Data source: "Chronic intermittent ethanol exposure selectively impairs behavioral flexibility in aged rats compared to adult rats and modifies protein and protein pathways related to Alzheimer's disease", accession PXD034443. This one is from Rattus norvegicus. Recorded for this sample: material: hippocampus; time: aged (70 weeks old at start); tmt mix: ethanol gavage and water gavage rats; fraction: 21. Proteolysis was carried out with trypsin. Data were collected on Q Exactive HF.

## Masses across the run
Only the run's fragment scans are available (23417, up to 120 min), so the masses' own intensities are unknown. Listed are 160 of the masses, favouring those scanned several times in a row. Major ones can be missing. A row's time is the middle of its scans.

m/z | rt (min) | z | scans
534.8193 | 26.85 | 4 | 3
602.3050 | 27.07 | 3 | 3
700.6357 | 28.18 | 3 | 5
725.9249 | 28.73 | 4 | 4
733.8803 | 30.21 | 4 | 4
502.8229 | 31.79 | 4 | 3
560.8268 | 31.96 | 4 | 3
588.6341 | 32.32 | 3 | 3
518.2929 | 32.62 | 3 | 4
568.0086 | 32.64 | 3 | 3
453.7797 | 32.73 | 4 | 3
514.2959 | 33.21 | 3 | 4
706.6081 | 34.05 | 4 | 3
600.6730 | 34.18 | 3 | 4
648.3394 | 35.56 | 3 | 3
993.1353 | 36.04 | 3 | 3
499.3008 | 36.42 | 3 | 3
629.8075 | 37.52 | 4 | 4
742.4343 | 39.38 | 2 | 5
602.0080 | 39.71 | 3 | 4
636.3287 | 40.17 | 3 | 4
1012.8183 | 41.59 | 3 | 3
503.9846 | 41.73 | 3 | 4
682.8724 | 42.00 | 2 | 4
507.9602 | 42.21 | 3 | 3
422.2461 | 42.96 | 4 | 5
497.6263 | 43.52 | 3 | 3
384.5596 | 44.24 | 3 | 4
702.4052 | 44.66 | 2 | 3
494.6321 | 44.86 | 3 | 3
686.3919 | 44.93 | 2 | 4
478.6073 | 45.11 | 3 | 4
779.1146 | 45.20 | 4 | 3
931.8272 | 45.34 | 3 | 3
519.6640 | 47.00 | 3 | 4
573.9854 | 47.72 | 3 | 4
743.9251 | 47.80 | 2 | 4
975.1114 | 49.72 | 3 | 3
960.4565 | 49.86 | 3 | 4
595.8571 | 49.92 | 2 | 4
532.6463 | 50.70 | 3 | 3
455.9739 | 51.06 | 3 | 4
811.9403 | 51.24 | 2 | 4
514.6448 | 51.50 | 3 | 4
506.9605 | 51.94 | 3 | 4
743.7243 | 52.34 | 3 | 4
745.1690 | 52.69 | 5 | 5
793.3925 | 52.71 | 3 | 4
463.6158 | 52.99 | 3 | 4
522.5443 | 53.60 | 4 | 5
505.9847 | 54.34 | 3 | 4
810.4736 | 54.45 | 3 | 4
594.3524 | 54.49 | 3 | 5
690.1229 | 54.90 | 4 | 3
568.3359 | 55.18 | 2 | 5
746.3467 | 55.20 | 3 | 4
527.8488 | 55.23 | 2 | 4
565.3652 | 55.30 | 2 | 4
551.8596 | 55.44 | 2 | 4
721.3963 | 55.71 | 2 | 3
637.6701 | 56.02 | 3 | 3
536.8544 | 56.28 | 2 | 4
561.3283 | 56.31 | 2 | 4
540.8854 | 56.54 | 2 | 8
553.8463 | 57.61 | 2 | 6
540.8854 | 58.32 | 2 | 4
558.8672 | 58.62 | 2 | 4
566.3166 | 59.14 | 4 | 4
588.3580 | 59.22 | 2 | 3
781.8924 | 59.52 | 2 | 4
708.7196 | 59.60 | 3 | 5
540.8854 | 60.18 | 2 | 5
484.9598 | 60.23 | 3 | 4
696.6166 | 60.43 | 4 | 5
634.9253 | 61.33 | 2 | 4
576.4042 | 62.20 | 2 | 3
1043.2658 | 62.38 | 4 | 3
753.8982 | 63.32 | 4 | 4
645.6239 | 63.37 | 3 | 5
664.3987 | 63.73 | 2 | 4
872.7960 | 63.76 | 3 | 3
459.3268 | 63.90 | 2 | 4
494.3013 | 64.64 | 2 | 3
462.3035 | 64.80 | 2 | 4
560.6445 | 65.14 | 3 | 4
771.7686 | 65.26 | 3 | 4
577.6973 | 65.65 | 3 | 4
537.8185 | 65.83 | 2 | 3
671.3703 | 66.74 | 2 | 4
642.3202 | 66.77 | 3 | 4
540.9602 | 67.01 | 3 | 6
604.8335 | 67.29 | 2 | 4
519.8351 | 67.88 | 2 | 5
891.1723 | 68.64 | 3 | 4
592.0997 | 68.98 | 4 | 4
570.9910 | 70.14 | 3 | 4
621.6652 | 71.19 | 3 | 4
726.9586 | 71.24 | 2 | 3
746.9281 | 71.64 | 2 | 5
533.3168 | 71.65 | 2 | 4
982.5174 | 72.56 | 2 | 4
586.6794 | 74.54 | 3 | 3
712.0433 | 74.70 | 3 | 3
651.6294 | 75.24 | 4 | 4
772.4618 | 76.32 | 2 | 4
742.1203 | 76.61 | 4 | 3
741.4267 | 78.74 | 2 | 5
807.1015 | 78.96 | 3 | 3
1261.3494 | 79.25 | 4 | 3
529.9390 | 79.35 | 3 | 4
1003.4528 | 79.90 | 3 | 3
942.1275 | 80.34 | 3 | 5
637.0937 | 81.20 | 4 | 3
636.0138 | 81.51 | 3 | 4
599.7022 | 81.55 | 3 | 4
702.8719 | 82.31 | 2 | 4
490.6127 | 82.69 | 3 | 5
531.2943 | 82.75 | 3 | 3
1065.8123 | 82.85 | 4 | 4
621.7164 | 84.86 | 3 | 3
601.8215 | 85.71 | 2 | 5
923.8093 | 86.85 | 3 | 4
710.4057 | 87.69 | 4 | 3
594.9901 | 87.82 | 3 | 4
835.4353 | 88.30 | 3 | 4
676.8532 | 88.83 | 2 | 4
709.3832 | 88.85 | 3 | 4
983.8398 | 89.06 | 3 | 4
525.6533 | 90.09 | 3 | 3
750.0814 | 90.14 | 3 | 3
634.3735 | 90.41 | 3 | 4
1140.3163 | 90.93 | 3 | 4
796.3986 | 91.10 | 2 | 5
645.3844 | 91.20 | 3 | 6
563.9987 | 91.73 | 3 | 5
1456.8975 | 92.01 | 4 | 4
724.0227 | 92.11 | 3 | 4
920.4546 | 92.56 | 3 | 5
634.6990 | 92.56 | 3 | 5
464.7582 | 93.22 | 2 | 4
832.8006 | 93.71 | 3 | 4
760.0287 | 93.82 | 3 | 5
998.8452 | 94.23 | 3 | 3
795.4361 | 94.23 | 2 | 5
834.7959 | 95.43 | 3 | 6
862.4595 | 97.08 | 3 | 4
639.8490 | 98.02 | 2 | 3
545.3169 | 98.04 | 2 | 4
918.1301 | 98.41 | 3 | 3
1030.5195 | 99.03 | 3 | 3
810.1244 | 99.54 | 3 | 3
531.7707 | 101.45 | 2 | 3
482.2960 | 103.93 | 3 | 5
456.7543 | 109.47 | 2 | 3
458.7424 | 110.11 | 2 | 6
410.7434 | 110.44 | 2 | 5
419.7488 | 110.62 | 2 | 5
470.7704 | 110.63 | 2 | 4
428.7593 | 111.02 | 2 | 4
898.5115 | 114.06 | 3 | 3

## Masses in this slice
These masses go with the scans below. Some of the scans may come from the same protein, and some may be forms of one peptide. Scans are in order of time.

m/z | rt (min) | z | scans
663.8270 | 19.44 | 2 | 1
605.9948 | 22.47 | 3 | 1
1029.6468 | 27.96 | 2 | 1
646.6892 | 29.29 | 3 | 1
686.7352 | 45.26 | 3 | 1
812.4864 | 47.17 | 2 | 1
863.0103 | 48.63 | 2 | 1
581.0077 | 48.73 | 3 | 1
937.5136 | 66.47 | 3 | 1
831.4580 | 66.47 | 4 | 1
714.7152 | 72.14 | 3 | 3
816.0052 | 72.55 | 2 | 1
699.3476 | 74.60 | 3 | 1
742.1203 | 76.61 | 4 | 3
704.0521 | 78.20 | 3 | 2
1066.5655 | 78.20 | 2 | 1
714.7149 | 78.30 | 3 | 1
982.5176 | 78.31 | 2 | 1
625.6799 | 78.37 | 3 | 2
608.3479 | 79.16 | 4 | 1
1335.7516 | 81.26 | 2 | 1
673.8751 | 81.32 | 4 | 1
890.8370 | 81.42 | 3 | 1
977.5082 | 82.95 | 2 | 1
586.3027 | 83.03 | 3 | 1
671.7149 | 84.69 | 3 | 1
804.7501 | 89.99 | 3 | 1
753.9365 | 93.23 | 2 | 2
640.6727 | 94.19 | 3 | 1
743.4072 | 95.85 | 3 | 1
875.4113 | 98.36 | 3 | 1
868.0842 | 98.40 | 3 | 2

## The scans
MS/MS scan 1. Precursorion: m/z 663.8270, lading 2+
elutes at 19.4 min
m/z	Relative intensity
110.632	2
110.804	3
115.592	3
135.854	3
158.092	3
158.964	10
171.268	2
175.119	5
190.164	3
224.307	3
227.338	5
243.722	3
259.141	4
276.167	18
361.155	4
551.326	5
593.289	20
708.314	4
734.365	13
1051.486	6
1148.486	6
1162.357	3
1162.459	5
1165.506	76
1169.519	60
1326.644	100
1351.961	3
Assigned peaks:
| m/z | ion |
|---|---|
| 175.119 | y1 |
| 276.167 | y2 |
| 593.289 | y5 |
| 708.314 | y6 |
| 734.365 | b4 |
| 1051.486 | b7 |
| 158.092 | y1-NH3 |
| 259.141 | y2-NH3 |
| 1326.644 | parent |
Possible peptides:
- (tmtpro)-GQEDTSETR (confidence 0.99)
From: Microtubule-associated protein (Map4, A0A8I5ZRQ1)

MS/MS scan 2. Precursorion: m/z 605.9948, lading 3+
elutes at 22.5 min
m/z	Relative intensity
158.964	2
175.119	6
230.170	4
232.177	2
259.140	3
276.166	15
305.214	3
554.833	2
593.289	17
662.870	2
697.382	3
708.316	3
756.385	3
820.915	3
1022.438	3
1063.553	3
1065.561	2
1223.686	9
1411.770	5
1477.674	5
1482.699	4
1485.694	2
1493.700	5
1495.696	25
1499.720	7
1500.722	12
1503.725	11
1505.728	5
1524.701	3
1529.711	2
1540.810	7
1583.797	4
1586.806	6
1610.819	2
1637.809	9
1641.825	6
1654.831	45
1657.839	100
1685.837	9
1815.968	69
Against scan 1, the neutral mass is about 489.32 Da heavier. Recurring here: scan 1's y1, y2, y5 and y6. Moved by the same mass: scan 1's b4 to 1223.686 (b6 here), b7 to 1540.810 (b9 here).
Assigned peaks:
| m/z | ion |
|---|---|
| 175.119 | y1 |
| 276.166 | y2 |
| 593.289 | y5 |
| 708.316 | y6 |
| 1022.438 | y9 |
| 554.833 | b5²⁺ |
| 1223.686 | b6 |
| 662.870 | b7²⁺ |
| 1411.770 | b8 |
| 1540.810 | b9 |
| 259.140 | y2-NH3 |
| 697.382 | b8-H2O²⁺ |
| 1815.968 | parent |
| 305.214 | tag ion |
Possible peptides:
- (tmtpro)-GK(tmtpro)GQEDTSETR (confidence 0.99)
From: Microtubule-associated protein (Map4, A0A8I5ZRQ1)

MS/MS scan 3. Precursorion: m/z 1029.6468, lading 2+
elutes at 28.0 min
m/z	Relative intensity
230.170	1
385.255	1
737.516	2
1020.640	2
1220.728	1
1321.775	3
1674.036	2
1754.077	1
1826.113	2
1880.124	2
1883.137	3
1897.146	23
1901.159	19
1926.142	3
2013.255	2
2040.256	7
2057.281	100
Assigned peaks:
| m/z | ion |
|---|---|
| 385.255 | y3 |
| 1220.728 | y8 |
| 1321.775 | y9 |
| 737.516 | b1 |
| 1674.036 | b7 |
| 1754.077 | b8-NH3 |
| 1020.640 | parent-H2O²⁺ |
Possible peptides:
- (tmtpro)-K(tmtpro)TSTSQK(tmtpro)PLR (confidence 0.90)
From: Microtubule-associated protein 6 (Map6, Q63560)

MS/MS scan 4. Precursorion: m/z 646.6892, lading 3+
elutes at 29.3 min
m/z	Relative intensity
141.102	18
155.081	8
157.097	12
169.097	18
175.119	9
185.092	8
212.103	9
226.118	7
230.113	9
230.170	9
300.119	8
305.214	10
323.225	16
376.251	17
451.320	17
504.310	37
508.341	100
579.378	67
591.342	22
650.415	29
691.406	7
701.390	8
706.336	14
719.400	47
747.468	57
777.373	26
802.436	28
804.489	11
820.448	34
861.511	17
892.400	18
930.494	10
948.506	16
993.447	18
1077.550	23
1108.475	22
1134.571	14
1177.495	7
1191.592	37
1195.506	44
Assigned peaks:
| m/z | ion |
|---|---|
| 451.320 | y1 |
| 508.341 | y2 |
| 579.378 | y3 |
| 650.415 | y4 |
| 747.468 | y5 |
| 804.489 | y6 |
| 861.511 | y7 |
| 376.251 | b1 |
| 504.310 | b2 |
| 591.342 | b3 |
| 719.400 | b4 |
| 820.448 | b5 |
| 948.506 | b6 |
| 1077.550 | b7 |
| 1134.571 | b8 |
| 1191.592 | b9 |
| 701.390 | b4-H2O |
| 802.436 | b5-H2O |
| 930.494 | b6-H2O |
| 691.406 | a4 |
| 141.102 | int PA-CO |
| 155.081 | int GP |
| 169.097 | int PA |
| 212.103 | int GGP |
| 226.118 | int GPA |
| 230.113 | int QT |
| 305.214 | tag ion |
Possible peptides:
- (tmtpro)-AQSQTQEGGPAAGK(tmtpro) (confidence 0.99)
From: Microtubule-associated protein 6 (Map6, Q63560)

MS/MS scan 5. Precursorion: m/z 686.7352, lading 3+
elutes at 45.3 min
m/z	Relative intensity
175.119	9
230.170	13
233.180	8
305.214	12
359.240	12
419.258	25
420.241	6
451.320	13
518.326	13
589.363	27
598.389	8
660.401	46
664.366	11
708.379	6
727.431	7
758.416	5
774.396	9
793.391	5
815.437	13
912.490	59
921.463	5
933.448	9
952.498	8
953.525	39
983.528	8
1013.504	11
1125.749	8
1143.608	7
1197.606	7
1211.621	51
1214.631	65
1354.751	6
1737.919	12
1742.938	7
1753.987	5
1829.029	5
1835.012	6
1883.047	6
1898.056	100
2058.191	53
Assigned peaks:
| m/z | ion |
|---|---|
| 451.320 | y1 |
| 1125.749 | y4 |
| 933.448 | b6 |
| 2058.191 | parent |
| 305.214 | tag ion |
Possible peptides:
- (tmtpro)-PESAEDLK(tmtpro)EK(tmtpro) (confidence 0.50)
From: Spectrin alpha chain, non-erythrocytic 1 (Sptan1, P16086), if the peptide is right

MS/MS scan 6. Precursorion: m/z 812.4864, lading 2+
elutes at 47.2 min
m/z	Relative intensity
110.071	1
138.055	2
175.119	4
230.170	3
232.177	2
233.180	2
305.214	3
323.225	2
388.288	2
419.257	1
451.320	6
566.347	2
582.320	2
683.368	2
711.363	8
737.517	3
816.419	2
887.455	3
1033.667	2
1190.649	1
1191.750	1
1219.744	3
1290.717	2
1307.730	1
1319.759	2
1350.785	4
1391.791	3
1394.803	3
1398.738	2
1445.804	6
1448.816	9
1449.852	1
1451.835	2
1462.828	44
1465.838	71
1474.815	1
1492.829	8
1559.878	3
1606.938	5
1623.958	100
Assigned peaks:
| m/z | ion |
|---|---|
| 175.119 | y1 |
| 816.419 | y7 |
| 887.455 | y8 |
| 737.517 | b1 |
| 1033.667 | b5 |
| 1219.744 | b6 |
| 1350.785 | b7 |
| 1449.852 | b8 |
| 1191.750 | a6 |
| 1623.958 | parent |
| 305.214 | tag ion |
Possible peptides:
- (tmtpro)-K(tmtpro)AGPAWMVR (confidence 0.90)
From: Microtubule-associated protein 6 (Map6, Q63560)

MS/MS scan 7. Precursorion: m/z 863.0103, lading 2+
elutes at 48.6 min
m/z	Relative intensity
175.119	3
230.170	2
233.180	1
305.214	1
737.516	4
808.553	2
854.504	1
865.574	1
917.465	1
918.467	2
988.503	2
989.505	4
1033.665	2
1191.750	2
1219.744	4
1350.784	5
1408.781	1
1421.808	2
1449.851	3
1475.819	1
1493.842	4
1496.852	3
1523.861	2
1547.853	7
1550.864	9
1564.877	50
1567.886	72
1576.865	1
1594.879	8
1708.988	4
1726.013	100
Assigned peaks:
| m/z | ion |
|---|---|
| 175.119 | y1 |
| 917.465 | y8 |
| 988.503 | y9 |
| 737.516 | b1 |
| 808.553 | b2 |
| 865.574 | b3 |
| 1033.665 | b5 |
| 1219.744 | b6 |
| 1350.784 | b7 |
| 1449.851 | b8 |
| 1191.750 | a6 |
| 305.214 | tag ion |
Possible peptides:
- (tmtpro)-K(tmtpro)AGPAWMVTR (confidence 0.90)
From: Microtubule-associated protein 6 (Map6, Q63560)

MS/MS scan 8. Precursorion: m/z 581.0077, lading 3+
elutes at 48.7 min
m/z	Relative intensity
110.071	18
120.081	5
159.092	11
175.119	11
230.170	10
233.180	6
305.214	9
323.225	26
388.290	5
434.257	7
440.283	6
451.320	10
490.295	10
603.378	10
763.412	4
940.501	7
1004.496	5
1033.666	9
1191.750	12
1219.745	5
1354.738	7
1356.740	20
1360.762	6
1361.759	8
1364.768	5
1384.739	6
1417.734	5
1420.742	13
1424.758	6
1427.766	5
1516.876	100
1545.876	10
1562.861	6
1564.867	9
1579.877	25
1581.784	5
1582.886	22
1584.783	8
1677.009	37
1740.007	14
Compared with scan 7, the neutral mass is about 16.00 Da heavier. Recurring here: scan 7's b5, b6 and y1. Shifted by that mass: scan 7's y9 to 1004.496.
Assigned peaks:
| m/z | ion |
|---|---|
| 175.119 | y1 |
| 1004.496 | y9 |
| 1033.666 | b5 |
| 1219.745 | b6 |
| 940.501 | y9-CH4SO |
| 1191.750 | a6 |
| 159.092 | immonium W |
| 305.214 | tag ion |
Possible peptides:
- (tmtpro)-K(tmtpro)AGPAWM(ox)VTR (confidence 0.90)
From: Microtubule-associated protein 6 (Map6, Q63560)

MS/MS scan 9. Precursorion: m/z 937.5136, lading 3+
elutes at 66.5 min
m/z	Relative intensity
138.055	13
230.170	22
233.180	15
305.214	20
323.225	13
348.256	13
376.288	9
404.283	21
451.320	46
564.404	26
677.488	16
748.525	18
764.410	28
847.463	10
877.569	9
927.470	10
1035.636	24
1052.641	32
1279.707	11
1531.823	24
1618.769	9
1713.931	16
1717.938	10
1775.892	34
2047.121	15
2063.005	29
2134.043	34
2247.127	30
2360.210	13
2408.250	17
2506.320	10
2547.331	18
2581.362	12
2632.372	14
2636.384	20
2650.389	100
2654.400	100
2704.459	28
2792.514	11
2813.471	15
Assigned peaks:
| m/z | ion |
|---|---|
| 451.320 | y1 |
| 564.404 | y2 |
| 677.488 | y3 |
| 748.525 | y4 |
| 877.569 | y5 |
| 1035.636 | y7 |
| 1279.707 | y9 |
| 2047.121 | y13 |
| 404.283 | b1 |
| 764.410 | b5 |
| 927.470 | b6 |
| 1531.823 | b9 |
| 1775.892 | b11 |
| 2063.005 | b14 |
| 2134.043 | b15 |
| 2247.127 | b16 |
| 2360.210 | b17 |
| 376.288 | a1 |
| 305.214 | tag ion |
Possible peptides:
- (tmtpro)-VGSTDYGK(tmtpro)DEDSAEALLK(tmtpro) (confidence 0.99)
From: Spectrin alpha chain, non-erythrocytic 1 (Sptan1, P16086)

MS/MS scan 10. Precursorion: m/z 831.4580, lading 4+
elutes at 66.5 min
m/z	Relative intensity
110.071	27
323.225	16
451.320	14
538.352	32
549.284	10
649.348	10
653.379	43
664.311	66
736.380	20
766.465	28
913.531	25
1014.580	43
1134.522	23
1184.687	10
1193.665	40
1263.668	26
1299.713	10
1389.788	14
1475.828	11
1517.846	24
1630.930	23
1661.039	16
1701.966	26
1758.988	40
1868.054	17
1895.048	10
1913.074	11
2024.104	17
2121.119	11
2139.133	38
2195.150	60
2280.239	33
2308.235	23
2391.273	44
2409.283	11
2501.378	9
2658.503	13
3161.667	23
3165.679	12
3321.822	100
Assigned peaks:
| m/z | ion |
|---|---|
| 451.320 | y1 |
| 538.352 | y2 |
| 653.379 | y3 |
| 766.465 | y4 |
| 913.531 | y5 |
| 1014.580 | y6 |
| 1184.687 | y8 |
| 1299.713 | y9 |
| 549.284 | b2 |
| 664.311 | b3 |
| 1193.665 | b5 |
| 1389.788 | b7 |
| 1517.846 | b9 |
| 1630.930 | b10 |
| 1701.966 | b11 |
| 1758.988 | b12 |
| 2024.104 | b14 |
| 2139.133 | b15 |
| 2121.119 | b15-H2O |
| 110.071 | immonium H |
Possible peptides:
- (tmtpro)-EDDPK(tmtpro)PVGALAGHQDGITFIDSK(tmtpro) (confidence 0.99)
From: DDB1- and CUL4-associated factor 11 (Dcaf11, Q5M9G8)

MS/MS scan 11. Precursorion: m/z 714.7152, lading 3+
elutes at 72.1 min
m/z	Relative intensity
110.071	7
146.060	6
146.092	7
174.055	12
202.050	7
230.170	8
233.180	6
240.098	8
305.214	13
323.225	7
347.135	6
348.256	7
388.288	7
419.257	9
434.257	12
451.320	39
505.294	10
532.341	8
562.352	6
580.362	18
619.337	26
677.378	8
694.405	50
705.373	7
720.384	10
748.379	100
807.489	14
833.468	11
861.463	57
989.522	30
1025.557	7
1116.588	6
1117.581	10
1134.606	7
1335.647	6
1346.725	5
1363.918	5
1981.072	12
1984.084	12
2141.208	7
Assigned peaks:
| m/z | ion |
|---|---|
| 451.320 | y1 |
| 580.362 | y2 |
| 694.405 | y3 |
| 807.489 | y4 |
| 1025.557 | y5 |
| 434.257 | b1 |
| 505.294 | b2 |
| 619.337 | b3 |
| 748.379 | b4 |
| 861.463 | b5 |
| 989.522 | b6 |
| 1117.581 | b7 |
| 1335.647 | b8 |
| 562.352 | y2-H2O |
| 677.378 | y3-NH3 |
| 720.384 | a4 |
| 833.468 | a5 |
| 347.135 | int QW(diox) |
| 305.214 | tag ion |
Possible peptides:
- (tmtpro)-EANELQQW(diox)INEK(tmtpro) (confidence 0.90)
From: Spectrin alpha chain, non-erythrocytic 1 (Sptan1, P16086)

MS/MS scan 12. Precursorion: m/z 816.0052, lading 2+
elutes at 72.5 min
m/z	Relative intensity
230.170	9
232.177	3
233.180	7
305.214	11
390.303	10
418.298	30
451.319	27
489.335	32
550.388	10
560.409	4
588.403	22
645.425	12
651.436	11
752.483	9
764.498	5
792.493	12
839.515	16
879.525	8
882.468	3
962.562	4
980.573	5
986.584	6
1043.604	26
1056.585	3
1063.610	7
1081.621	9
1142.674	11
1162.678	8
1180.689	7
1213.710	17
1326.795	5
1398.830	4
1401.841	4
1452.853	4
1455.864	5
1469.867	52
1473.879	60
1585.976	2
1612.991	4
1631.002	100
Assigned peaks:
| m/z | ion |
|---|---|
| 451.319 | y1 |
| 550.388 | y2 |
| 651.436 | y3 |
| 752.483 | y4 |
| 839.515 | y5 |
| 986.584 | y6 |
| 1043.604 | y7 |
| 1142.674 | y8 |
| 1213.710 | y9 |
| 418.298 | b1 |
| 489.335 | b2 |
| 588.403 | b3 |
| 645.425 | b4 |
| 792.493 | b5 |
| 879.525 | b6 |
| 980.573 | b7 |
| 1081.621 | b8 |
| 1180.689 | b9 |
| 962.562 | b7-H2O |
| 1063.610 | b8-H2O |
| 1162.678 | b9-H2O |
| 390.303 | a1 |
| 560.409 | a3 |
| 764.498 | a5 |
| 1631.002 | parent |
| 305.214 | tag ion |
Possible peptides:
- (tmtpro)-LAVGFSTTVK(tmtpro) (confidence 0.99)
From: Neurexin-3 (Nrxn3, Q07310)

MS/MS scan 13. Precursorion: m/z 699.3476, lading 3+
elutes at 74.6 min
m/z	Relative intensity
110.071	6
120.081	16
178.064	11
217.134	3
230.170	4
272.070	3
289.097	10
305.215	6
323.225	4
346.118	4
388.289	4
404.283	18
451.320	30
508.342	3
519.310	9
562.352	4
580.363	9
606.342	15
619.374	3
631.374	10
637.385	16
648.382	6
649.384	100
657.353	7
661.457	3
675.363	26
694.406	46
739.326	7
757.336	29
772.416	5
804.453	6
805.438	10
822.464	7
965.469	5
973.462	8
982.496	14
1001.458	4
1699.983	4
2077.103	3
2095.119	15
Assigned peaks:
| m/z | ion |
|---|---|
| 451.320 | y1 |
| 580.363 | y2 |
| 637.385 | y3 |
| 694.406 | y4 |
| 822.464 | y5 |
| 982.496 | y6 |
| 404.283 | b1 |
| 519.310 | b2 |
| 606.342 | b3 |
| 757.336 | b4 |
| 1001.458 | b6 |
| 562.352 | y2-H2O |
| 619.374 | y3-H2O |
| 804.453 | y5-H2O |
| 805.438 | y5-NH3 |
| 965.469 | y6-NH3 |
| 739.326 | b4-H2O |
| 973.462 | a6 |
| 289.097 | int C(cam)Q |
| 346.118 | int C(cam)QG |
| 120.081 | immonium F |
| 305.215 | tag ion |
Possible peptides:
- (tmtpro)-VDSC(triox)PFIC(cam)QGGEK(tmtpro) (confidence 0.90)
From: Microtubule-associated protein (Map4, A0A8I5ZRQ1)

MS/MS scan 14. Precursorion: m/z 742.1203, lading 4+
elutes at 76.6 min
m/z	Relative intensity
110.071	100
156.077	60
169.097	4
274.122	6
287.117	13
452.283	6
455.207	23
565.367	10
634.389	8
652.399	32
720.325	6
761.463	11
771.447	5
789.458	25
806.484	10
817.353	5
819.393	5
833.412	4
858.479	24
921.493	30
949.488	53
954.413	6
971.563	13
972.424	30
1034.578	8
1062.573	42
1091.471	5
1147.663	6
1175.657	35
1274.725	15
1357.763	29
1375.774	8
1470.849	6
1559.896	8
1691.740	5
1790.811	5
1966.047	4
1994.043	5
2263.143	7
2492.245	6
Assigned peaks:
| m/z | ion |
|---|---|
| 156.077 | y1 |
| 287.117 | y2 |
| 455.207 | y4 |
| 972.424 | y9 |
| 1691.740 | y15 |
| 1790.811 | y16 |
| 452.283 | b1 |
| 565.367 | b2 |
| 652.399 | b3 |
| 789.458 | b4 |
| 949.488 | b5 |
| 1062.573 | b6 |
| 1175.657 | b7 |
| 1274.725 | b8 |
| 1375.774 | b9 |
| 1559.896 | b11 |
| 1994.043 | b14 |
| 2263.143 | b17 |
| 954.413 | y9-H2O |
| 1091.471 | y10-H2O |
| 634.389 | b3-H2O |
| 771.447 | b4-H2O |
| 1357.763 | b9-H2O |
| 1470.849 | b10-H2O |
| 761.463 | a4 |
| 921.493 | a5 |
| 1034.578 | a6 |
| 1147.663 | a7 |
| 1966.047 | a14 |
| 169.097 | int PA |
| 274.122 | int C(cam)L |
| 110.071 | immonium H |
Possible peptides:
- (tmtpro)-FLSHC(cam)LLVTLAC(cam)HHPGDFTPAMH (confidence 0.99)
From: Hemoglobin subunit alpha-1/2 (Hba1, P01946) (or a close relative)

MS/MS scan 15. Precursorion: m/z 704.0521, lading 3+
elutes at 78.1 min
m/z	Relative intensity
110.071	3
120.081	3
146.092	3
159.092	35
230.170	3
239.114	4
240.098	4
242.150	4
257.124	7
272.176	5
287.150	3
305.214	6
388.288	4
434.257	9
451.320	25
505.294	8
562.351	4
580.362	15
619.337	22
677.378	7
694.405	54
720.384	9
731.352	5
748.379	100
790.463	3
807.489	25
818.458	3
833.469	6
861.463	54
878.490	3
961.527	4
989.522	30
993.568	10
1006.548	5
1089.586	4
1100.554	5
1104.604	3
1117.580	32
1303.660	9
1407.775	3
Against scan 11, the neutral mass is about 31.99 Da lighter. The peaks in common include scan 11's b4, b5, b6, b7, y1, y2, y3 and y4. Moved by the same mass: that scan's b8 to 1303.660, y5 to 993.568.
Assigned peaks:
| m/z | ion |
|---|---|
| 451.320 | y1 |
| 580.362 | y2 |
| 694.405 | y3 |
| 807.489 | y4 |
| 993.568 | y5 |
| 434.257 | b1 |
| 505.294 | b2 |
| 619.337 | b3 |
| 748.379 | b4 |
| 861.463 | b5 |
| 989.522 | b6 |
| 1117.580 | b7 |
| 1303.660 | b8 |
| 562.351 | y2-H2O |
| 677.378 | y3-NH3 |
| 790.463 | y4-NH3 |
| 1104.604 | y6-NH3 |
| 731.352 | b4-NH3 |
| 1100.554 | b7-NH3 |
| 720.384 | a4 |
| 833.469 | a5 |
| 961.527 | a6 |
| 1089.586 | a7 |
| 242.150 | int LQ |
| 257.124 | int QQ |
| 159.092 | immonium W |
| 305.214 | tag ion |
Possible peptides:
- (tmtpro)-EANELQQWINEK(tmtpro) (confidence 0.99)
From: Spectrin alpha chain, non-erythrocytic 1 (Sptan1, P16086)

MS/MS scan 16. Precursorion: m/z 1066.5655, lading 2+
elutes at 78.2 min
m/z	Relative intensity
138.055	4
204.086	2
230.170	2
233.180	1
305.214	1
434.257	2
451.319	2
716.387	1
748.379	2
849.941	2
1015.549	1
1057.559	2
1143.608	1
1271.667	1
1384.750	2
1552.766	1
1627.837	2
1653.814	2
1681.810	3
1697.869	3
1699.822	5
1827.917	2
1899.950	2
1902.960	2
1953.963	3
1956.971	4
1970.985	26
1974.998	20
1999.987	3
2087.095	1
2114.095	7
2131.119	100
Assigned peaks:
| m/z | ion |
|---|---|
| 451.319 | y1 |
| 716.387 | y3 |
| 1015.549 | y5 |
| 1143.608 | y6 |
| 1271.667 | y7 |
| 1384.750 | y8 |
| 1627.837 | y10 |
| 849.941 | y11²⁺ |
| 434.257 | b1 |
| 748.379 | b4 |
| 1681.810 | b11 |
| 1653.814 | a11 |
| 1057.559 | parent-H2O²⁺ |
| 305.214 | tag ion |
Possible peptides:
- (tmtpro)-EANELQQWINEK(tmtpro) plus a sodium ion in place of a proton (+21.982 Da), site not determined (confidence 0.40)
From: Spectrin alpha chain, non-erythrocytic 1 (Sptan1, P16086), if the peptide is right

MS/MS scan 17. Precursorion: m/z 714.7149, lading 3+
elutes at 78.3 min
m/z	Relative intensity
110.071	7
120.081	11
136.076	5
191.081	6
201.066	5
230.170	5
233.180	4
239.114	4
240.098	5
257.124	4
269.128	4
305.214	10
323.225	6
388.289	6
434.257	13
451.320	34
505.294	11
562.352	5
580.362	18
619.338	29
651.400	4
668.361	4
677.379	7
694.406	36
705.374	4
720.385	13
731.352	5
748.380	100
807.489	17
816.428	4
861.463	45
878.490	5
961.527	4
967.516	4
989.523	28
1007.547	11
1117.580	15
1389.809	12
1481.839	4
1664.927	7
Same precursor as scan 11, but 6 min later. Recurring here: scan 11's b4, b5, b6, b7, y1, y2, y3 and y4.
Assigned peaks:
| m/z | ion |
|---|---|
| 451.320 | y1 |
| 580.362 | y2 |
| 694.406 | y3 |
| 807.489 | y4 |
| 434.257 | b1 |
| 505.294 | b2 |
| 619.338 | b3 |
| 748.380 | b4 |
| 861.463 | b5 |
| 989.523 | b6 |
| 1117.580 | b7 |
| 562.352 | y2-H2O |
| 677.379 | y3-NH3 |
| 1007.547 | y5-H2O |
| 731.352 | b4-NH3 |
| 720.385 | a4 |
| 961.527 | a6 |
| 257.124 | int QQ |
| 305.214 | tag ion |
Possible peptides:
- (tmtpro)-EANELQQW(diox)INEK(tmtpro) (confidence 0.90)
From: Spectrin alpha chain, non-erythrocytic 1 (Sptan1, P16086)

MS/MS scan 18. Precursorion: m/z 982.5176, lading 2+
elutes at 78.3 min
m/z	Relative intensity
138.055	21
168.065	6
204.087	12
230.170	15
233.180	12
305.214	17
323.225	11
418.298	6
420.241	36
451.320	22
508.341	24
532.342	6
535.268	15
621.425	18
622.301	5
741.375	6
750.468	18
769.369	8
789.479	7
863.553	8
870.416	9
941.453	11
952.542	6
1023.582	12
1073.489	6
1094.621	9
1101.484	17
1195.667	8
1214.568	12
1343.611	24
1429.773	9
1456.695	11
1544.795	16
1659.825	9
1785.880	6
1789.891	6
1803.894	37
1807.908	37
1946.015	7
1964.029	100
Assigned peaks:
| m/z | ion |
|---|---|
| 451.320 | y1 |
| 508.341 | y2 |
| 621.425 | y3 |
| 750.468 | y4 |
| 863.553 | y5 |
| 1023.582 | y6 |
| 1094.621 | y7 |
| 1195.667 | y8 |
| 1429.773 | y10 |
| 1544.795 | y11 |
| 420.241 | b1 |
| 535.268 | b2 |
| 622.301 | b3 |
| 769.369 | b4 |
| 870.416 | b5 |
| 941.453 | b6 |
| 1101.484 | b7 |
| 1214.568 | b8 |
| 1343.611 | b9 |
| 1456.695 | b10 |
| 741.375 | a4 |
| 1073.489 | a7 |
| 1964.029 | parent |
| 305.214 | tag ion |
Possible peptides:
- (tmtpro)-N(deam)DSFTAC(cam)IELGK(tmtpro) (confidence 0.99)
From: Spectrin beta chain (Sptbn1, A6JQC5)

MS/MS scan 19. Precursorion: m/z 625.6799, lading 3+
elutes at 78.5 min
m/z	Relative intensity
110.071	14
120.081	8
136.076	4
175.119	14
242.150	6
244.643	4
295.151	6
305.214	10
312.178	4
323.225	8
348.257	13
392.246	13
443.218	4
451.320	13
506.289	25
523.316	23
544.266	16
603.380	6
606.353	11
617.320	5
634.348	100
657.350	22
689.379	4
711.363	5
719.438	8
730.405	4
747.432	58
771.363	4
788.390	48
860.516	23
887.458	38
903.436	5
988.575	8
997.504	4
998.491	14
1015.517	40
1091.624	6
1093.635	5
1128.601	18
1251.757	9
Assigned peaks:
| m/z | ion |
|---|---|
| 175.119 | y1 |
| 312.178 | y2 |
| 443.218 | y3 |
| 544.266 | y4 |
| 657.350 | y5 |
| 788.390 | y6 |
| 887.458 | y7 |
| 1015.517 | y8 |
| 1128.601 | y9 |
| 392.246 | b1 |
| 506.289 | b2 |
| 634.348 | b3 |
| 747.432 | b4 |
| 860.516 | b5 |
| 988.575 | b6 |
| 295.151 | y2-NH3 |
| 771.363 | y6-NH3 |
| 997.504 | y8-H2O |
| 998.491 | y8-NH3 |
| 617.320 | b3-NH3 |
| 730.405 | b4-NH3 |
| 606.353 | a3 |
| 719.438 | a4 |
| 242.150 | int QL |
| 110.071 | immonium H |
| 305.214 | tag ion |
Possible peptides:
- (tmtpro)-SNQLLQVMLTMHR (confidence 0.99)
From: RAS guanyl-releasing protein 1 (Rasgrp1, Q9R1K8)

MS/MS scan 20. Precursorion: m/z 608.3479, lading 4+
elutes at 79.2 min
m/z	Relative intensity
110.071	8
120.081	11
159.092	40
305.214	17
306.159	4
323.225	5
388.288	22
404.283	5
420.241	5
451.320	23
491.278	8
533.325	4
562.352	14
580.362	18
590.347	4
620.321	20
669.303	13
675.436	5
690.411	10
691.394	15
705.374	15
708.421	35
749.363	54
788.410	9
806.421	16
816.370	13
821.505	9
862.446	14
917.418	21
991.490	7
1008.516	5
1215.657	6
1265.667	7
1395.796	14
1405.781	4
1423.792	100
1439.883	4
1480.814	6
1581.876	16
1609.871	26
Assigned peaks:
| m/z | ion |
|---|---|
| 451.320 | y1 |
| 580.362 | y2 |
| 708.421 | y3 |
| 821.505 | y4 |
| 1439.883 | y6 |
| 420.241 | b1 |
| 491.278 | b2 |
| 620.321 | b3 |
| 749.363 | b4 |
| 862.446 | b5 |
| 991.490 | b6 |
| 1423.792 | b7 |
| 1609.871 | b8 |
| 562.352 | y2-H2O |
| 690.411 | y3-H2O |
| 691.394 | y3-NH3 |
| 1405.781 | b7-H2O |
| 1395.796 | a7 |
| 1581.876 | a8 |
| 675.436 | int LEK(tmtpro) |
| 159.092 | immonium W |
| 305.214 | tag ion |
Possible peptides:
- (tmtpro)-DAEELEK(tmtpro)WIQEK(tmtpro) (confidence 0.99)
From: Spectrin alpha chain, non-erythrocytic 1 (Sptan1, P16086)

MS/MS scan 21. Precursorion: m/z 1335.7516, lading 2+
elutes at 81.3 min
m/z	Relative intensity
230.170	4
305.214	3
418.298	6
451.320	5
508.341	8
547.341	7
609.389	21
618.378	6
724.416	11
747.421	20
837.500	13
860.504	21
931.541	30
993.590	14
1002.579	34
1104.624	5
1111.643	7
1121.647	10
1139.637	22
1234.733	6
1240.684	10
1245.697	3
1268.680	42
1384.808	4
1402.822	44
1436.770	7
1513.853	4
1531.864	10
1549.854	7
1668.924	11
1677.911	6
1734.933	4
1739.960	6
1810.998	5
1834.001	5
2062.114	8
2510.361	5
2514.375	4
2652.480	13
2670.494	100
Assigned peaks:
| m/z | ion |
|---|---|
| 451.320 | y1 |
| 508.341 | y2 |
| 609.389 | y3 |
| 724.416 | y4 |
| 837.500 | y5 |
| 993.590 | y7 |
| 1121.647 | y8 |
| 1234.733 | y9 |
| 1402.822 | y11 |
| 1531.864 | y12 |
| 1668.924 | y13 |
| 1739.960 | y14 |
| 1810.998 | y15 |
| 418.298 | b1 |
| 547.341 | b2 |
| 618.378 | b3 |
| 747.421 | b4 |
| 860.504 | b5 |
| 931.541 | b6 |
| 1002.579 | b7 |
| 1139.637 | b8 |
| 1268.680 | b9 |
| 1436.770 | b11 |
| 1549.854 | b12 |
| 1677.911 | b13 |
| 1734.933 | b14 |
| 1834.001 | b15 |
| 2062.114 | b17 |
| 1104.624 | y8-NH3 |
| 1384.808 | y11-H2O |
| 1513.853 | y12-H2O |
| 1111.643 | a8 |
| 1240.684 | a9 |
| 2670.494 | parent |
| 305.214 | tag ion |
Possible peptides:
- (tmtpro)-LEAELAAHEPAIQGVLDTGK(tmtpro) (confidence 0.99)
From: Spectrin alpha chain, non-erythrocytic 1 (Sptan1, P16086)

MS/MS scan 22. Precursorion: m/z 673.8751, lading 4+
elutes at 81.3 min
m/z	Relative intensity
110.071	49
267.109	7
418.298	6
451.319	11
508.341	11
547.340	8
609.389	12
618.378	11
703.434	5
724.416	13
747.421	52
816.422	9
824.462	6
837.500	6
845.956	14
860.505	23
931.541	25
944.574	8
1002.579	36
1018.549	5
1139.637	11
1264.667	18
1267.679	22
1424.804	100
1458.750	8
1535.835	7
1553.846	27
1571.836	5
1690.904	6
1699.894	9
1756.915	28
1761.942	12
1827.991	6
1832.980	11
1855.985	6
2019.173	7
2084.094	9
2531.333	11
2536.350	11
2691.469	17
Relative to scan 21, this peptide measures about 21.98 Da heavier. Shared peaks include that scan's b6, b7, b8, y1, y2, y3, y4 and y5. Shifted by that mass: scan 21's b11 to 1458.750, b12 to 1571.836, b13 to 1699.894, b14 to 1756.915, b15 to 1855.985.
Assigned peaks:
| m/z | ion |
|---|---|
| 451.319 | y1 |
| 508.341 | y2 |
| 609.389 | y3 |
| 724.416 | y4 |
| 837.500 | y5 |
| 1553.846 | y12 |
| 1690.904 | y13 |
| 845.956 | y13²⁺ |
| 1761.942 | y14 |
| 1832.980 | y15 |
| 418.298 | b1 |
| 547.340 | b2 |
| 618.378 | b3 |
| 747.421 | b4 |
| 860.505 | b5 |
| 931.541 | b6 |
| 1002.579 | b7 |
| 1139.637 | b8 |
| 1458.750 | b11 |
| 1571.836 | b12 |
| 1699.894 | b13 |
| 1756.915 | b14 |
| 1855.985 | b15 |
| 2084.094 | b17 |
| 1535.835 | y12-H2O |
| 1827.991 | a15 |
| 110.071 | immonium H |
Possible peptides:
- (tmtpro)-LEAELAAHEPAIQGVLDTGK(tmtpro) plus a sodium ion in place of a proton (+21.982 Da), site not determined (confidence 0.90)
From: Spectrin alpha chain, non-erythrocytic 1 (Sptan1, P16086)

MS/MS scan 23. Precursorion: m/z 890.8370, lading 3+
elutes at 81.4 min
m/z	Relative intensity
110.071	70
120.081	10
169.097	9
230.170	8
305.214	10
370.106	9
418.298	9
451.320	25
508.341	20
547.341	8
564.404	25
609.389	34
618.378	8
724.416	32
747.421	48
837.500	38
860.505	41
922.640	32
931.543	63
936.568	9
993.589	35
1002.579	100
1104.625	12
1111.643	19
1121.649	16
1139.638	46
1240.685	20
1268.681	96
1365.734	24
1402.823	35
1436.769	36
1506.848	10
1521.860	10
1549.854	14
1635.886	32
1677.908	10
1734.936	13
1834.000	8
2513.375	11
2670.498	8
Same neutral mass as scan 21, at another charge and at about the same time. Recurring here: that scan's y1, y2, y3, y4, y5, y7, y8 and y11.
Assigned peaks:
| m/z | ion |
|---|---|
| 451.320 | y1 |
| 508.341 | y2 |
| 609.389 | y3 |
| 724.416 | y4 |
| 837.500 | y5 |
| 936.568 | y6 |
| 993.589 | y7 |
| 1121.649 | y8 |
| 1402.823 | y11 |
| 418.298 | b1 |
| 547.341 | b2 |
| 618.378 | b3 |
| 747.421 | b4 |
| 860.505 | b5 |
| 931.543 | b6 |
| 1002.579 | b7 |
| 1139.638 | b8 |
| 1268.681 | b9 |
| 1365.734 | b10 |
| 1436.769 | b11 |
| 1549.854 | b12 |
| 1677.908 | b13 |
| 1734.936 | b14 |
| 1834.000 | b15 |
| 1104.625 | y8-NH3 |
| 1111.643 | a8 |
| 1240.685 | a9 |
| 1521.860 | a12 |
| 2670.498 | parent |
| 169.097 | int PA |
| 110.071 | immonium H |
| 305.214 | tag ion |
Possible peptides:
- (tmtpro)-LEAELAAHEPAIQGVLDTGK(tmtpro) (confidence 0.99)
From: Spectrin alpha chain, non-erythrocytic 1 (Sptan1, P16086)

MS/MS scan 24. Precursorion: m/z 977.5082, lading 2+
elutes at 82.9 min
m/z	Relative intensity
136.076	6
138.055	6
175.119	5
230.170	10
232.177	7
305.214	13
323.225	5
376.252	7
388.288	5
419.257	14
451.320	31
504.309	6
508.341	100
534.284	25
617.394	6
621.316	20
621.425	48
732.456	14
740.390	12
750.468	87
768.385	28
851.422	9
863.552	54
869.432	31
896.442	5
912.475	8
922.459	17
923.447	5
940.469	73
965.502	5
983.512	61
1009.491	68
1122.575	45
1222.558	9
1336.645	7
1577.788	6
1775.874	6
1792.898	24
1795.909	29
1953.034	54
Against scan 18, the neutral mass is about 10.02 Da lighter. Shared peaks include scan 18's y1, y2, y3, y4 and y5.
Assigned peaks:
| m/z | ion |
|---|---|
| 451.320 | y1 |
| 508.341 | y2 |
| 621.425 | y3 |
| 750.468 | y4 |
| 863.552 | y5 |
| 419.257 | b1 |
| 534.284 | b2 |
| 621.316 | b3 |
| 768.385 | b4 |
| 869.432 | b5 |
| 940.469 | b6 |
| 732.456 | y4-H2O |
| 851.422 | b5-H2O |
| 922.459 | b6-H2O |
| 923.447 | b6-NH3 |
| 740.390 | a4 |
| 912.475 | a6 |
| 305.214 | tag ion |
Possible peptides:
- (tmtpro)-NDSFTAC(triox)IELGK(tmtpro) (confidence 0.90)
From: Spectrin beta chain (Sptbn1, A6JQC5)

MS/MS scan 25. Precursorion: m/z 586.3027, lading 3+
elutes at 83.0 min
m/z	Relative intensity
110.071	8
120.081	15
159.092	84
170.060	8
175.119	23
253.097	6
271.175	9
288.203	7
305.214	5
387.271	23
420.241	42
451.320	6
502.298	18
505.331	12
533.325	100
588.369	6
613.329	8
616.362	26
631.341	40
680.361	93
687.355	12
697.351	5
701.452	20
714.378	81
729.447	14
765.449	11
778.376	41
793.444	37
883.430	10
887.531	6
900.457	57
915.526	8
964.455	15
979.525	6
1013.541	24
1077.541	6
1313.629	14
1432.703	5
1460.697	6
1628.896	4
Assigned peaks:
| m/z | ion |
|---|---|
| 175.119 | y1 |
| 288.203 | y2 |
| 387.271 | y3 |
| 502.298 | y4 |
| 631.341 | y5 |
| 778.376 | y6 |
| 964.455 | y7 |
| 1077.541 | y8 |
| 420.241 | b1 |
| 533.325 | b2 |
| 680.361 | b3 |
| 793.444 | b4 |
| 979.525 | b5 |
| 271.175 | y2-NH3 |
| 613.329 | y5-H2O |
| 714.378 | y6-CH4SO |
| 900.457 | y7-CH4SO |
| 1013.541 | y8-CH4SO |
| 616.362 | b3-CH4SO |
| 729.447 | b4-CH4SO |
| 915.526 | b5-CH4SO |
| 505.331 | a2 |
| 765.449 | a4 |
| 159.092 | immonium W |
| 305.214 | tag ion |
Possible peptides:
- (tmtpro)-DLM(ox)LWM(ox)EDVIR (confidence 0.99)
From: Spectrin beta chain (Sptbn1, A6JQC5)

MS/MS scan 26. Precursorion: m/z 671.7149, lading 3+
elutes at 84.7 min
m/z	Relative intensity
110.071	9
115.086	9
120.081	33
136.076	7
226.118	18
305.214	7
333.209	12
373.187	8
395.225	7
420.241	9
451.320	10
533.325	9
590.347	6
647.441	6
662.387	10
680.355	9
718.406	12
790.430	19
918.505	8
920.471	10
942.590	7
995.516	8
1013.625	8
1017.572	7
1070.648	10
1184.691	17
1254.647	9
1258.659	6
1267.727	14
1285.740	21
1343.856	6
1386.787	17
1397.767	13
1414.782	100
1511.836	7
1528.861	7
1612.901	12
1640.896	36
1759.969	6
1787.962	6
Assigned peaks: -
Possible peptides: not identified

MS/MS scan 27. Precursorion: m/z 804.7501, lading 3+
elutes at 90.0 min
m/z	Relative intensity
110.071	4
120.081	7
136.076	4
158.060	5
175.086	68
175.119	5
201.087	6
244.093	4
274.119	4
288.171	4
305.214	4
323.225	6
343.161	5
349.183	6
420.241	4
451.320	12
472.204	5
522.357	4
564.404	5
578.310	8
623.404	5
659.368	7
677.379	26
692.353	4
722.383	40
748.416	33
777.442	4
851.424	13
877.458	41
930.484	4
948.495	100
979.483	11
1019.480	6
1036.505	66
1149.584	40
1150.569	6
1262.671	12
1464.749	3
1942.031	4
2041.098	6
Assigned peaks:
| m/z | ion |
|---|---|
| 175.119 | y1 |
| 349.183 | y3 |
| 722.383 | y6 |
| 851.424 | y7 |
| 979.483 | y8 |
| 1036.505 | y9 |
| 1149.584 | y10 |
| 1262.671 | y11 |
| 1464.749 | y12 |
| 420.241 | b1 |
| 578.310 | b3 |
| 677.379 | b4 |
| 748.416 | b5 |
| 877.458 | b6 |
| 948.495 | b7 |
| 1150.569 | b8 |
| 1019.480 | y9-NH3 |
| 659.368 | b4-H2O |
| 930.484 | b7-H2O |
| 201.087 | int AE |
| 274.119 | int AW(ox) |
| 136.076 | immonium Y |
| 305.214 | tag ion |
Possible peptides:
- (tmtpro)-DASVAEAW(ox)LLGQEPYLSSR (confidence 0.90)
From: Spectrin beta chain (Sptbn1, A6JQC5)

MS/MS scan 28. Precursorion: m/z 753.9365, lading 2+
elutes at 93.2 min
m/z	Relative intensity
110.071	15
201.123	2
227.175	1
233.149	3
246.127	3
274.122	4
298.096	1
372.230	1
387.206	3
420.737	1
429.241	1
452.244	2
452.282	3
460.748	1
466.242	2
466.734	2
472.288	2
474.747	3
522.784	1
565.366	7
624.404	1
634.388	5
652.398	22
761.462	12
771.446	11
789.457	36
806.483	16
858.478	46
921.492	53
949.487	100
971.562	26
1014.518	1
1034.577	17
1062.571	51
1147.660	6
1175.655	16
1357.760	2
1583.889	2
Compared with scan 14, this peptide measures about 1458.59 Da lighter. Shared peaks include scan 14's b1, b2, b3, b4, b5, b6 and b7. Moved by the same mass: scan 14's y15 to 233.149 (y2 here).
Assigned peaks:
| m/z | ion |
|---|---|
| 233.149 | y2 |
| 452.282 | b1 |
| 565.366 | b2 |
| 652.398 | b3 |
| 789.457 | b4 |
| 949.487 | b5 |
| 1062.571 | b6 |
| 1175.655 | b7 |
| 634.388 | b3-H2O |
| 771.446 | b4-H2O |
| 466.242 | b5-H2O²⁺ |
| 522.784 | b6-H2O²⁺ |
| 1357.760 | b9-H2O |
| 624.404 | a3 |
| 761.462 | a4 |
| 921.492 | a5 |
| 1034.577 | a6 |
| 1147.660 | a7 |
| 201.123 | int LS |
| 227.175 | int LL |
| 246.127 | int C(cam)L-CO |
| 274.122 | int C(cam)L |
| 298.096 | int HC(cam) |
| 387.206 | int C(cam)LL |
| 110.071 | immonium H |
Possible peptides:
- (tmtpro)-FLSHC(cam)LLVTL (confidence 0.99)
From: Hemoglobin subunit alpha-1/2 (Hba1, P01946) (or a close relative)

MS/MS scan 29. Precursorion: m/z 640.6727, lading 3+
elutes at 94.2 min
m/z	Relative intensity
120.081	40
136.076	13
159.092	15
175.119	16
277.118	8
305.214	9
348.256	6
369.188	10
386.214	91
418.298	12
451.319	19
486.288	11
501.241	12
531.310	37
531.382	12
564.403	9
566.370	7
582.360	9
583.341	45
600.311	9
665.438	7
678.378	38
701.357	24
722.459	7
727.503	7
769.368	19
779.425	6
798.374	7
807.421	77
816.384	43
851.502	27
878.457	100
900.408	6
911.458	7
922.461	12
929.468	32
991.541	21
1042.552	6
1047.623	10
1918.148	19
Assigned peaks:
| m/z | ion |
|---|---|
| 175.119 | y1 |
| 386.214 | y3 |
| 501.241 | y4 |
| 600.311 | y5 |
| 701.357 | y6 |
| 816.384 | y7 |
| 929.468 | y8 |
| 1042.552 | y9 |
| 531.310 | b2 |
| 678.378 | b3 |
| 807.421 | b4 |
| 878.457 | b5 |
| 991.541 | b6 |
| 369.188 | y3-NH3 |
| 798.374 | y7-H2O |
| 911.458 | y8-H2O |
| 779.425 | a4 |
| 277.118 | int EF |
| 120.081 | immonium F |
| 305.214 | tag ion |
Possible peptides:
- (tmtpro)-PEFEAILDTVDPNR (confidence 0.99)
From: Spectrin alpha chain, non-erythrocytic 1 (Sptan1, P16086)

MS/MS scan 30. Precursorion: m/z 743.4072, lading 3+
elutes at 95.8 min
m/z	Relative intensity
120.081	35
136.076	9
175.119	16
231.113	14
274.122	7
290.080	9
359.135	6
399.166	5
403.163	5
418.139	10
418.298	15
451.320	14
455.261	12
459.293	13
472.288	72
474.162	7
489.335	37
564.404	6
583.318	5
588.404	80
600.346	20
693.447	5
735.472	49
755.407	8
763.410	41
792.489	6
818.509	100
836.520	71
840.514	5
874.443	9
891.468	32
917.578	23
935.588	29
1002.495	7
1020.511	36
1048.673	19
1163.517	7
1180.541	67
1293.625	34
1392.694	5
Assigned peaks:
| m/z | ion |
|---|---|
| 175.119 | y1 |
| 472.288 | y4 |
| 600.346 | y5 |
| 763.410 | y6 |
| 891.468 | y7 |
| 1020.511 | y8 |
| 1180.541 | y9 |
| 1293.625 | y10 |
| 1392.694 | y11 |
| 418.298 | b1 |
| 489.335 | b2 |
| 588.404 | b3 |
| 735.472 | b4 |
| 836.520 | b5 |
| 935.588 | b6 |
| 1048.673 | b7 |
| 455.261 | y4-NH3 |
| 583.318 | y5-NH3 |
| 874.443 | y7-NH3 |
| 1002.495 | y8-H2O |
| 1163.517 | y9-NH3 |
| 818.509 | b5-H2O |
| 917.578 | b6-H2O |
| 274.122 | int LC(cam) |
| 290.080 | int C(cam)E |
| 403.163 | int LC(cam)E |
| 418.139 | int C(cam)EQ |
| 120.081 | immonium F |
| 136.076 | immonium Y |
Possible peptides:
- (tmtpro)-LAVFTVLC(cam)EQYQPSLR (confidence 0.99)
From: Sad1 and UNC84 domain containing 1 (Get4, A0A8I6A965)

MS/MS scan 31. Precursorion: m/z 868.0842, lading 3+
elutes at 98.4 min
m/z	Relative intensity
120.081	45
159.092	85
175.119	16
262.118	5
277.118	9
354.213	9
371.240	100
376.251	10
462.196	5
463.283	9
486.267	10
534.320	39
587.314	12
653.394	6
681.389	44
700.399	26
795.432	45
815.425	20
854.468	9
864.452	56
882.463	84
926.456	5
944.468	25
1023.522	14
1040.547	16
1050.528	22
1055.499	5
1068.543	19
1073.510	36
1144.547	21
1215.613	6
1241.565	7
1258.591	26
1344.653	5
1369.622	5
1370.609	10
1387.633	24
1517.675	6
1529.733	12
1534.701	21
Assigned peaks:
| m/z | ion |
|---|---|
| 175.119 | y1 |
| 371.240 | y3 |
| 486.267 | y4 |
| 587.314 | y5 |
| 700.399 | y6 |
| 815.425 | y7 |
| 944.468 | y8 |
| 1073.510 | y9 |
| 1144.547 | y10 |
| 1258.591 | y11 |
| 1387.633 | y12 |
| 1534.701 | y13 |
| 376.251 | b1 |
| 463.283 | b2 |
| 534.320 | b3 |
| 681.389 | b4 |
| 795.432 | b5 |
| 882.463 | b6 |
| 1068.543 | b7 |
| 1215.613 | b8 |
| 1344.653 | b9 |
| 1529.733 | b11 |
| 354.213 | y3-NH3 |
| 926.456 | y8-H2O |
| 1055.499 | y9-H2O |
| 1241.565 | y11-NH3 |
| 1369.622 | y12-H2O |
| 1370.609 | y12-NH3 |
| 1517.675 | y13-NH3 |
| 864.452 | b6-H2O |
| 1050.528 | b7-H2O |
| 653.394 | a4 |
| 854.468 | a6 |
| 1040.547 | a7 |
| 262.118 | int FN |
| 277.118 | int FE |
| 462.196 | int FENA |
| 120.081 | immonium F |
| 159.092 | immonium W |
Possible peptides:
- (tmtpro)-ASAFNSWFENAEEDLTDPVR (confidence 0.99)
From: Spectrin alpha chain, non-erythrocytic 1 (Sptan1, P16086)

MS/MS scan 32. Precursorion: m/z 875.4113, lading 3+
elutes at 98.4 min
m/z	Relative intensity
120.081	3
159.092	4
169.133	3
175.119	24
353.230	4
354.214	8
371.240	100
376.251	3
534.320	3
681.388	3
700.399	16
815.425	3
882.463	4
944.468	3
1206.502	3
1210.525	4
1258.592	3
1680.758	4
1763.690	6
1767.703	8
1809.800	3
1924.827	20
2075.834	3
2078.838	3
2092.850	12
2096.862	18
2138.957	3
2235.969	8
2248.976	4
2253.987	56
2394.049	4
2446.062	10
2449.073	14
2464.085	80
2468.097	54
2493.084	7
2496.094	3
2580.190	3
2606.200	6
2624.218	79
Relative to scan 31, this peptide measures about 21.98 Da heavier. Shared peaks include that scan's b4, b6, y1, y3, y6, y7, y8 and y11.
Assigned peaks:
| m/z | ion |
|---|---|
| 175.119 | y1 |
| 371.240 | y3 |
| 700.399 | y6 |
| 815.425 | y7 |
| 944.468 | y8 |
| 1258.592 | y11 |
| 2248.976 | y19 |
| 376.251 | b1 |
| 534.320 | b3 |
| 681.388 | b4 |
| 882.463 | b6 |
| 1680.758 | b12 |
| 1809.800 | b13 |
| 1924.827 | b14 |
| 2138.957 | b16 |
| 2253.987 | b17 |
| 353.230 | y3-H2O |
| 354.214 | y3-NH3 |
| 2235.969 | b17-H2O |
| 2624.218 | parent |
| 120.081 | immonium F |
| 159.092 | immonium W |
Possible peptides:
- (tmtpro)-ASAFNSWFENAEEDLTDPVR plus a sodium ion in place of a proton (+21.982 Da), site not determined (confidence 0.90)
From: Spectrin alpha chain, non-erythrocytic 1 (Sptan1, P16086)

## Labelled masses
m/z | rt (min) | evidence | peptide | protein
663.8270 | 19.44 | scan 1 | (tmtpro)-GQEDTSETR | Map4
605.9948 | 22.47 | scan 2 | (tmtpro)-GK(tmtpro)GQEDTSETR | Map4
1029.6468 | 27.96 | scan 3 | (tmtpro)-K(tmtpro)TSTSQK(tmtpro)PLR | Map6
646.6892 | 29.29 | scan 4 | (tmtpro)-AQSQTQEGGPAAGK(tmtpro) | Map6
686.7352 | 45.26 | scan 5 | (tmtpro)-PESAEDLK(tmtpro)EK(tmtpro) (uncertain) | Sptan1, if the peptide is right
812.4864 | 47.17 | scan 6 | (tmtpro)-K(tmtpro)AGPAWMVR | Map6
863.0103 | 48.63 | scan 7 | (tmtpro)-K(tmtpro)AGPAWMVTR | Map6
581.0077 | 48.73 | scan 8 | (tmtpro)-K(tmtpro)AGPAWM(ox)VTR | Map6
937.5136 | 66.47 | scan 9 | (tmtpro)-VGSTDYGK(tmtpro)DEDSAEALLK(tmtpro) | Sptan1
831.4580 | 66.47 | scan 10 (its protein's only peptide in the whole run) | (tmtpro)-EDDPK(tmtpro)PVGALAGHQDGITFIDSK(tmtpro) | Dcaf11 (rests on one peptide)
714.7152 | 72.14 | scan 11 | (tmtpro)-EANELQQW(diox)INEK(tmtpro) | Sptan1
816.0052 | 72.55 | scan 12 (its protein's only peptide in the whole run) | (tmtpro)-LAVGFSTTVK(tmtpro) | Nrxn3 (rests on one peptide)
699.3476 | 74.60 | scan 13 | (tmtpro)-VDSC(triox)PFIC(cam)QGGEK(tmtpro) | Map4
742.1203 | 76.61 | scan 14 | (tmtpro)-FLSHC(cam)LLVTLAC(cam)HHPGDFTPAMH | Hba1 (or a close relative)
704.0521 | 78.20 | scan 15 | (tmtpro)-EANELQQWINEK(tmtpro) | Sptan1
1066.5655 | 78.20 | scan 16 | (tmtpro)-EANELQQWINEK(tmtpro) with a sodium ion in place of a proton (+21.982 Da) (unlocalised) (only a guess) | Sptan1, if the peptide is right
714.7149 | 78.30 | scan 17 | (tmtpro)-EANELQQW(diox)INEK(tmtpro) | Sptan1
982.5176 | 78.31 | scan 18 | (tmtpro)-N(deam)DSFTAC(cam)IELGK(tmtpro) | Sptbn1
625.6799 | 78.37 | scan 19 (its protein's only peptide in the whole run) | (tmtpro)-SNQLLQVMLTMHR | Rasgrp1 (rests on one peptide)
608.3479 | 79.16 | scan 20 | (tmtpro)-DAEELEK(tmtpro)WIQEK(tmtpro) | Sptan1
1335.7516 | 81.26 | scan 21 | (tmtpro)-LEAELAAHEPAIQGVLDTGK(tmtpro) | Sptan1
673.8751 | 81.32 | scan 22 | (tmtpro)-LEAELAAHEPAIQGVLDTGK(tmtpro) plus a sodium ion in place of a proton (+21.982 Da), site not determined | Sptan1
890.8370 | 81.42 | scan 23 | (tmtpro)-LEAELAAHEPAIQGVLDTGK(tmtpro) | Sptan1
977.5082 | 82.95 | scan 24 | (tmtpro)-NDSFTAC(triox)IELGK(tmtpro) | Sptbn1
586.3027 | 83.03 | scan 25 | (tmtpro)-DLM(ox)LWM(ox)EDVIR | Sptbn1
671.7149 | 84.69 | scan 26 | unknown | -
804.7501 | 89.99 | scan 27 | (tmtpro)-DASVAEAW(ox)LLGQEPYLSSR | Sptbn1
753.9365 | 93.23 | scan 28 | (tmtpro)-FLSHC(cam)LLVTL | Hba1 (or a close relative)
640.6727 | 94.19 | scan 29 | (tmtpro)-PEFEAILDTVDPNR | Sptan1
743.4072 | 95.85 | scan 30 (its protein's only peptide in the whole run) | (tmtpro)-LAVFTVLC(cam)EQYQPSLR | Get4 (rests on one peptide)
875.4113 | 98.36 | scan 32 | (tmtpro)-ASAFNSWFENAEEDLTDPVR with a sodium ion in place of a proton (+21.982 Da); the site is not settled | Sptan1
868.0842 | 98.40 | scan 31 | (tmtpro)-ASAFNSWFENAEEDLTDPVR | Sptan1

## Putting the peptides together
- Scans 1, 2 and 13: 3 peptides of Microtubule-associated protein (Map4, A0A8I5ZRQ1). These scans cover residues 437-460 of its 904 residues.
- Scans 3, 4, 6, 7 and 8: 4 peptides of Microtubule-associated protein 6 (Map6, Q63560). These scans cover residues 238-247, 259-272, 422-430 and 561-570 of its 952 residues.
- Scans 9, 11, 15, 17, 20, 21, 22, 23, 29, 31 and 32: 6 peptides of Spectrin alpha chain, non-erythrocytic 1 (Sptan1, P16086). These scans cover residues 52-63, 913-930, 1099-1110, 1809-1828, 2100-2119 and 2369-2382 of its 2472 residues. Scans 5 and 16 may belong here too.
- Scans 14 and 28: 2 peptides of Hemoglobin subunit alpha-1/2 (Hba1, P01946). These scans cover residues 101-123 of its 142 residues.
- Scans 18, 24, 25 and 27: 3 peptides of Spectrin beta chain (Sptbn1, A6JQC5). These scans cover residues 1922-1932, 1964-1975 and 2025-2043 of its 2363 residues.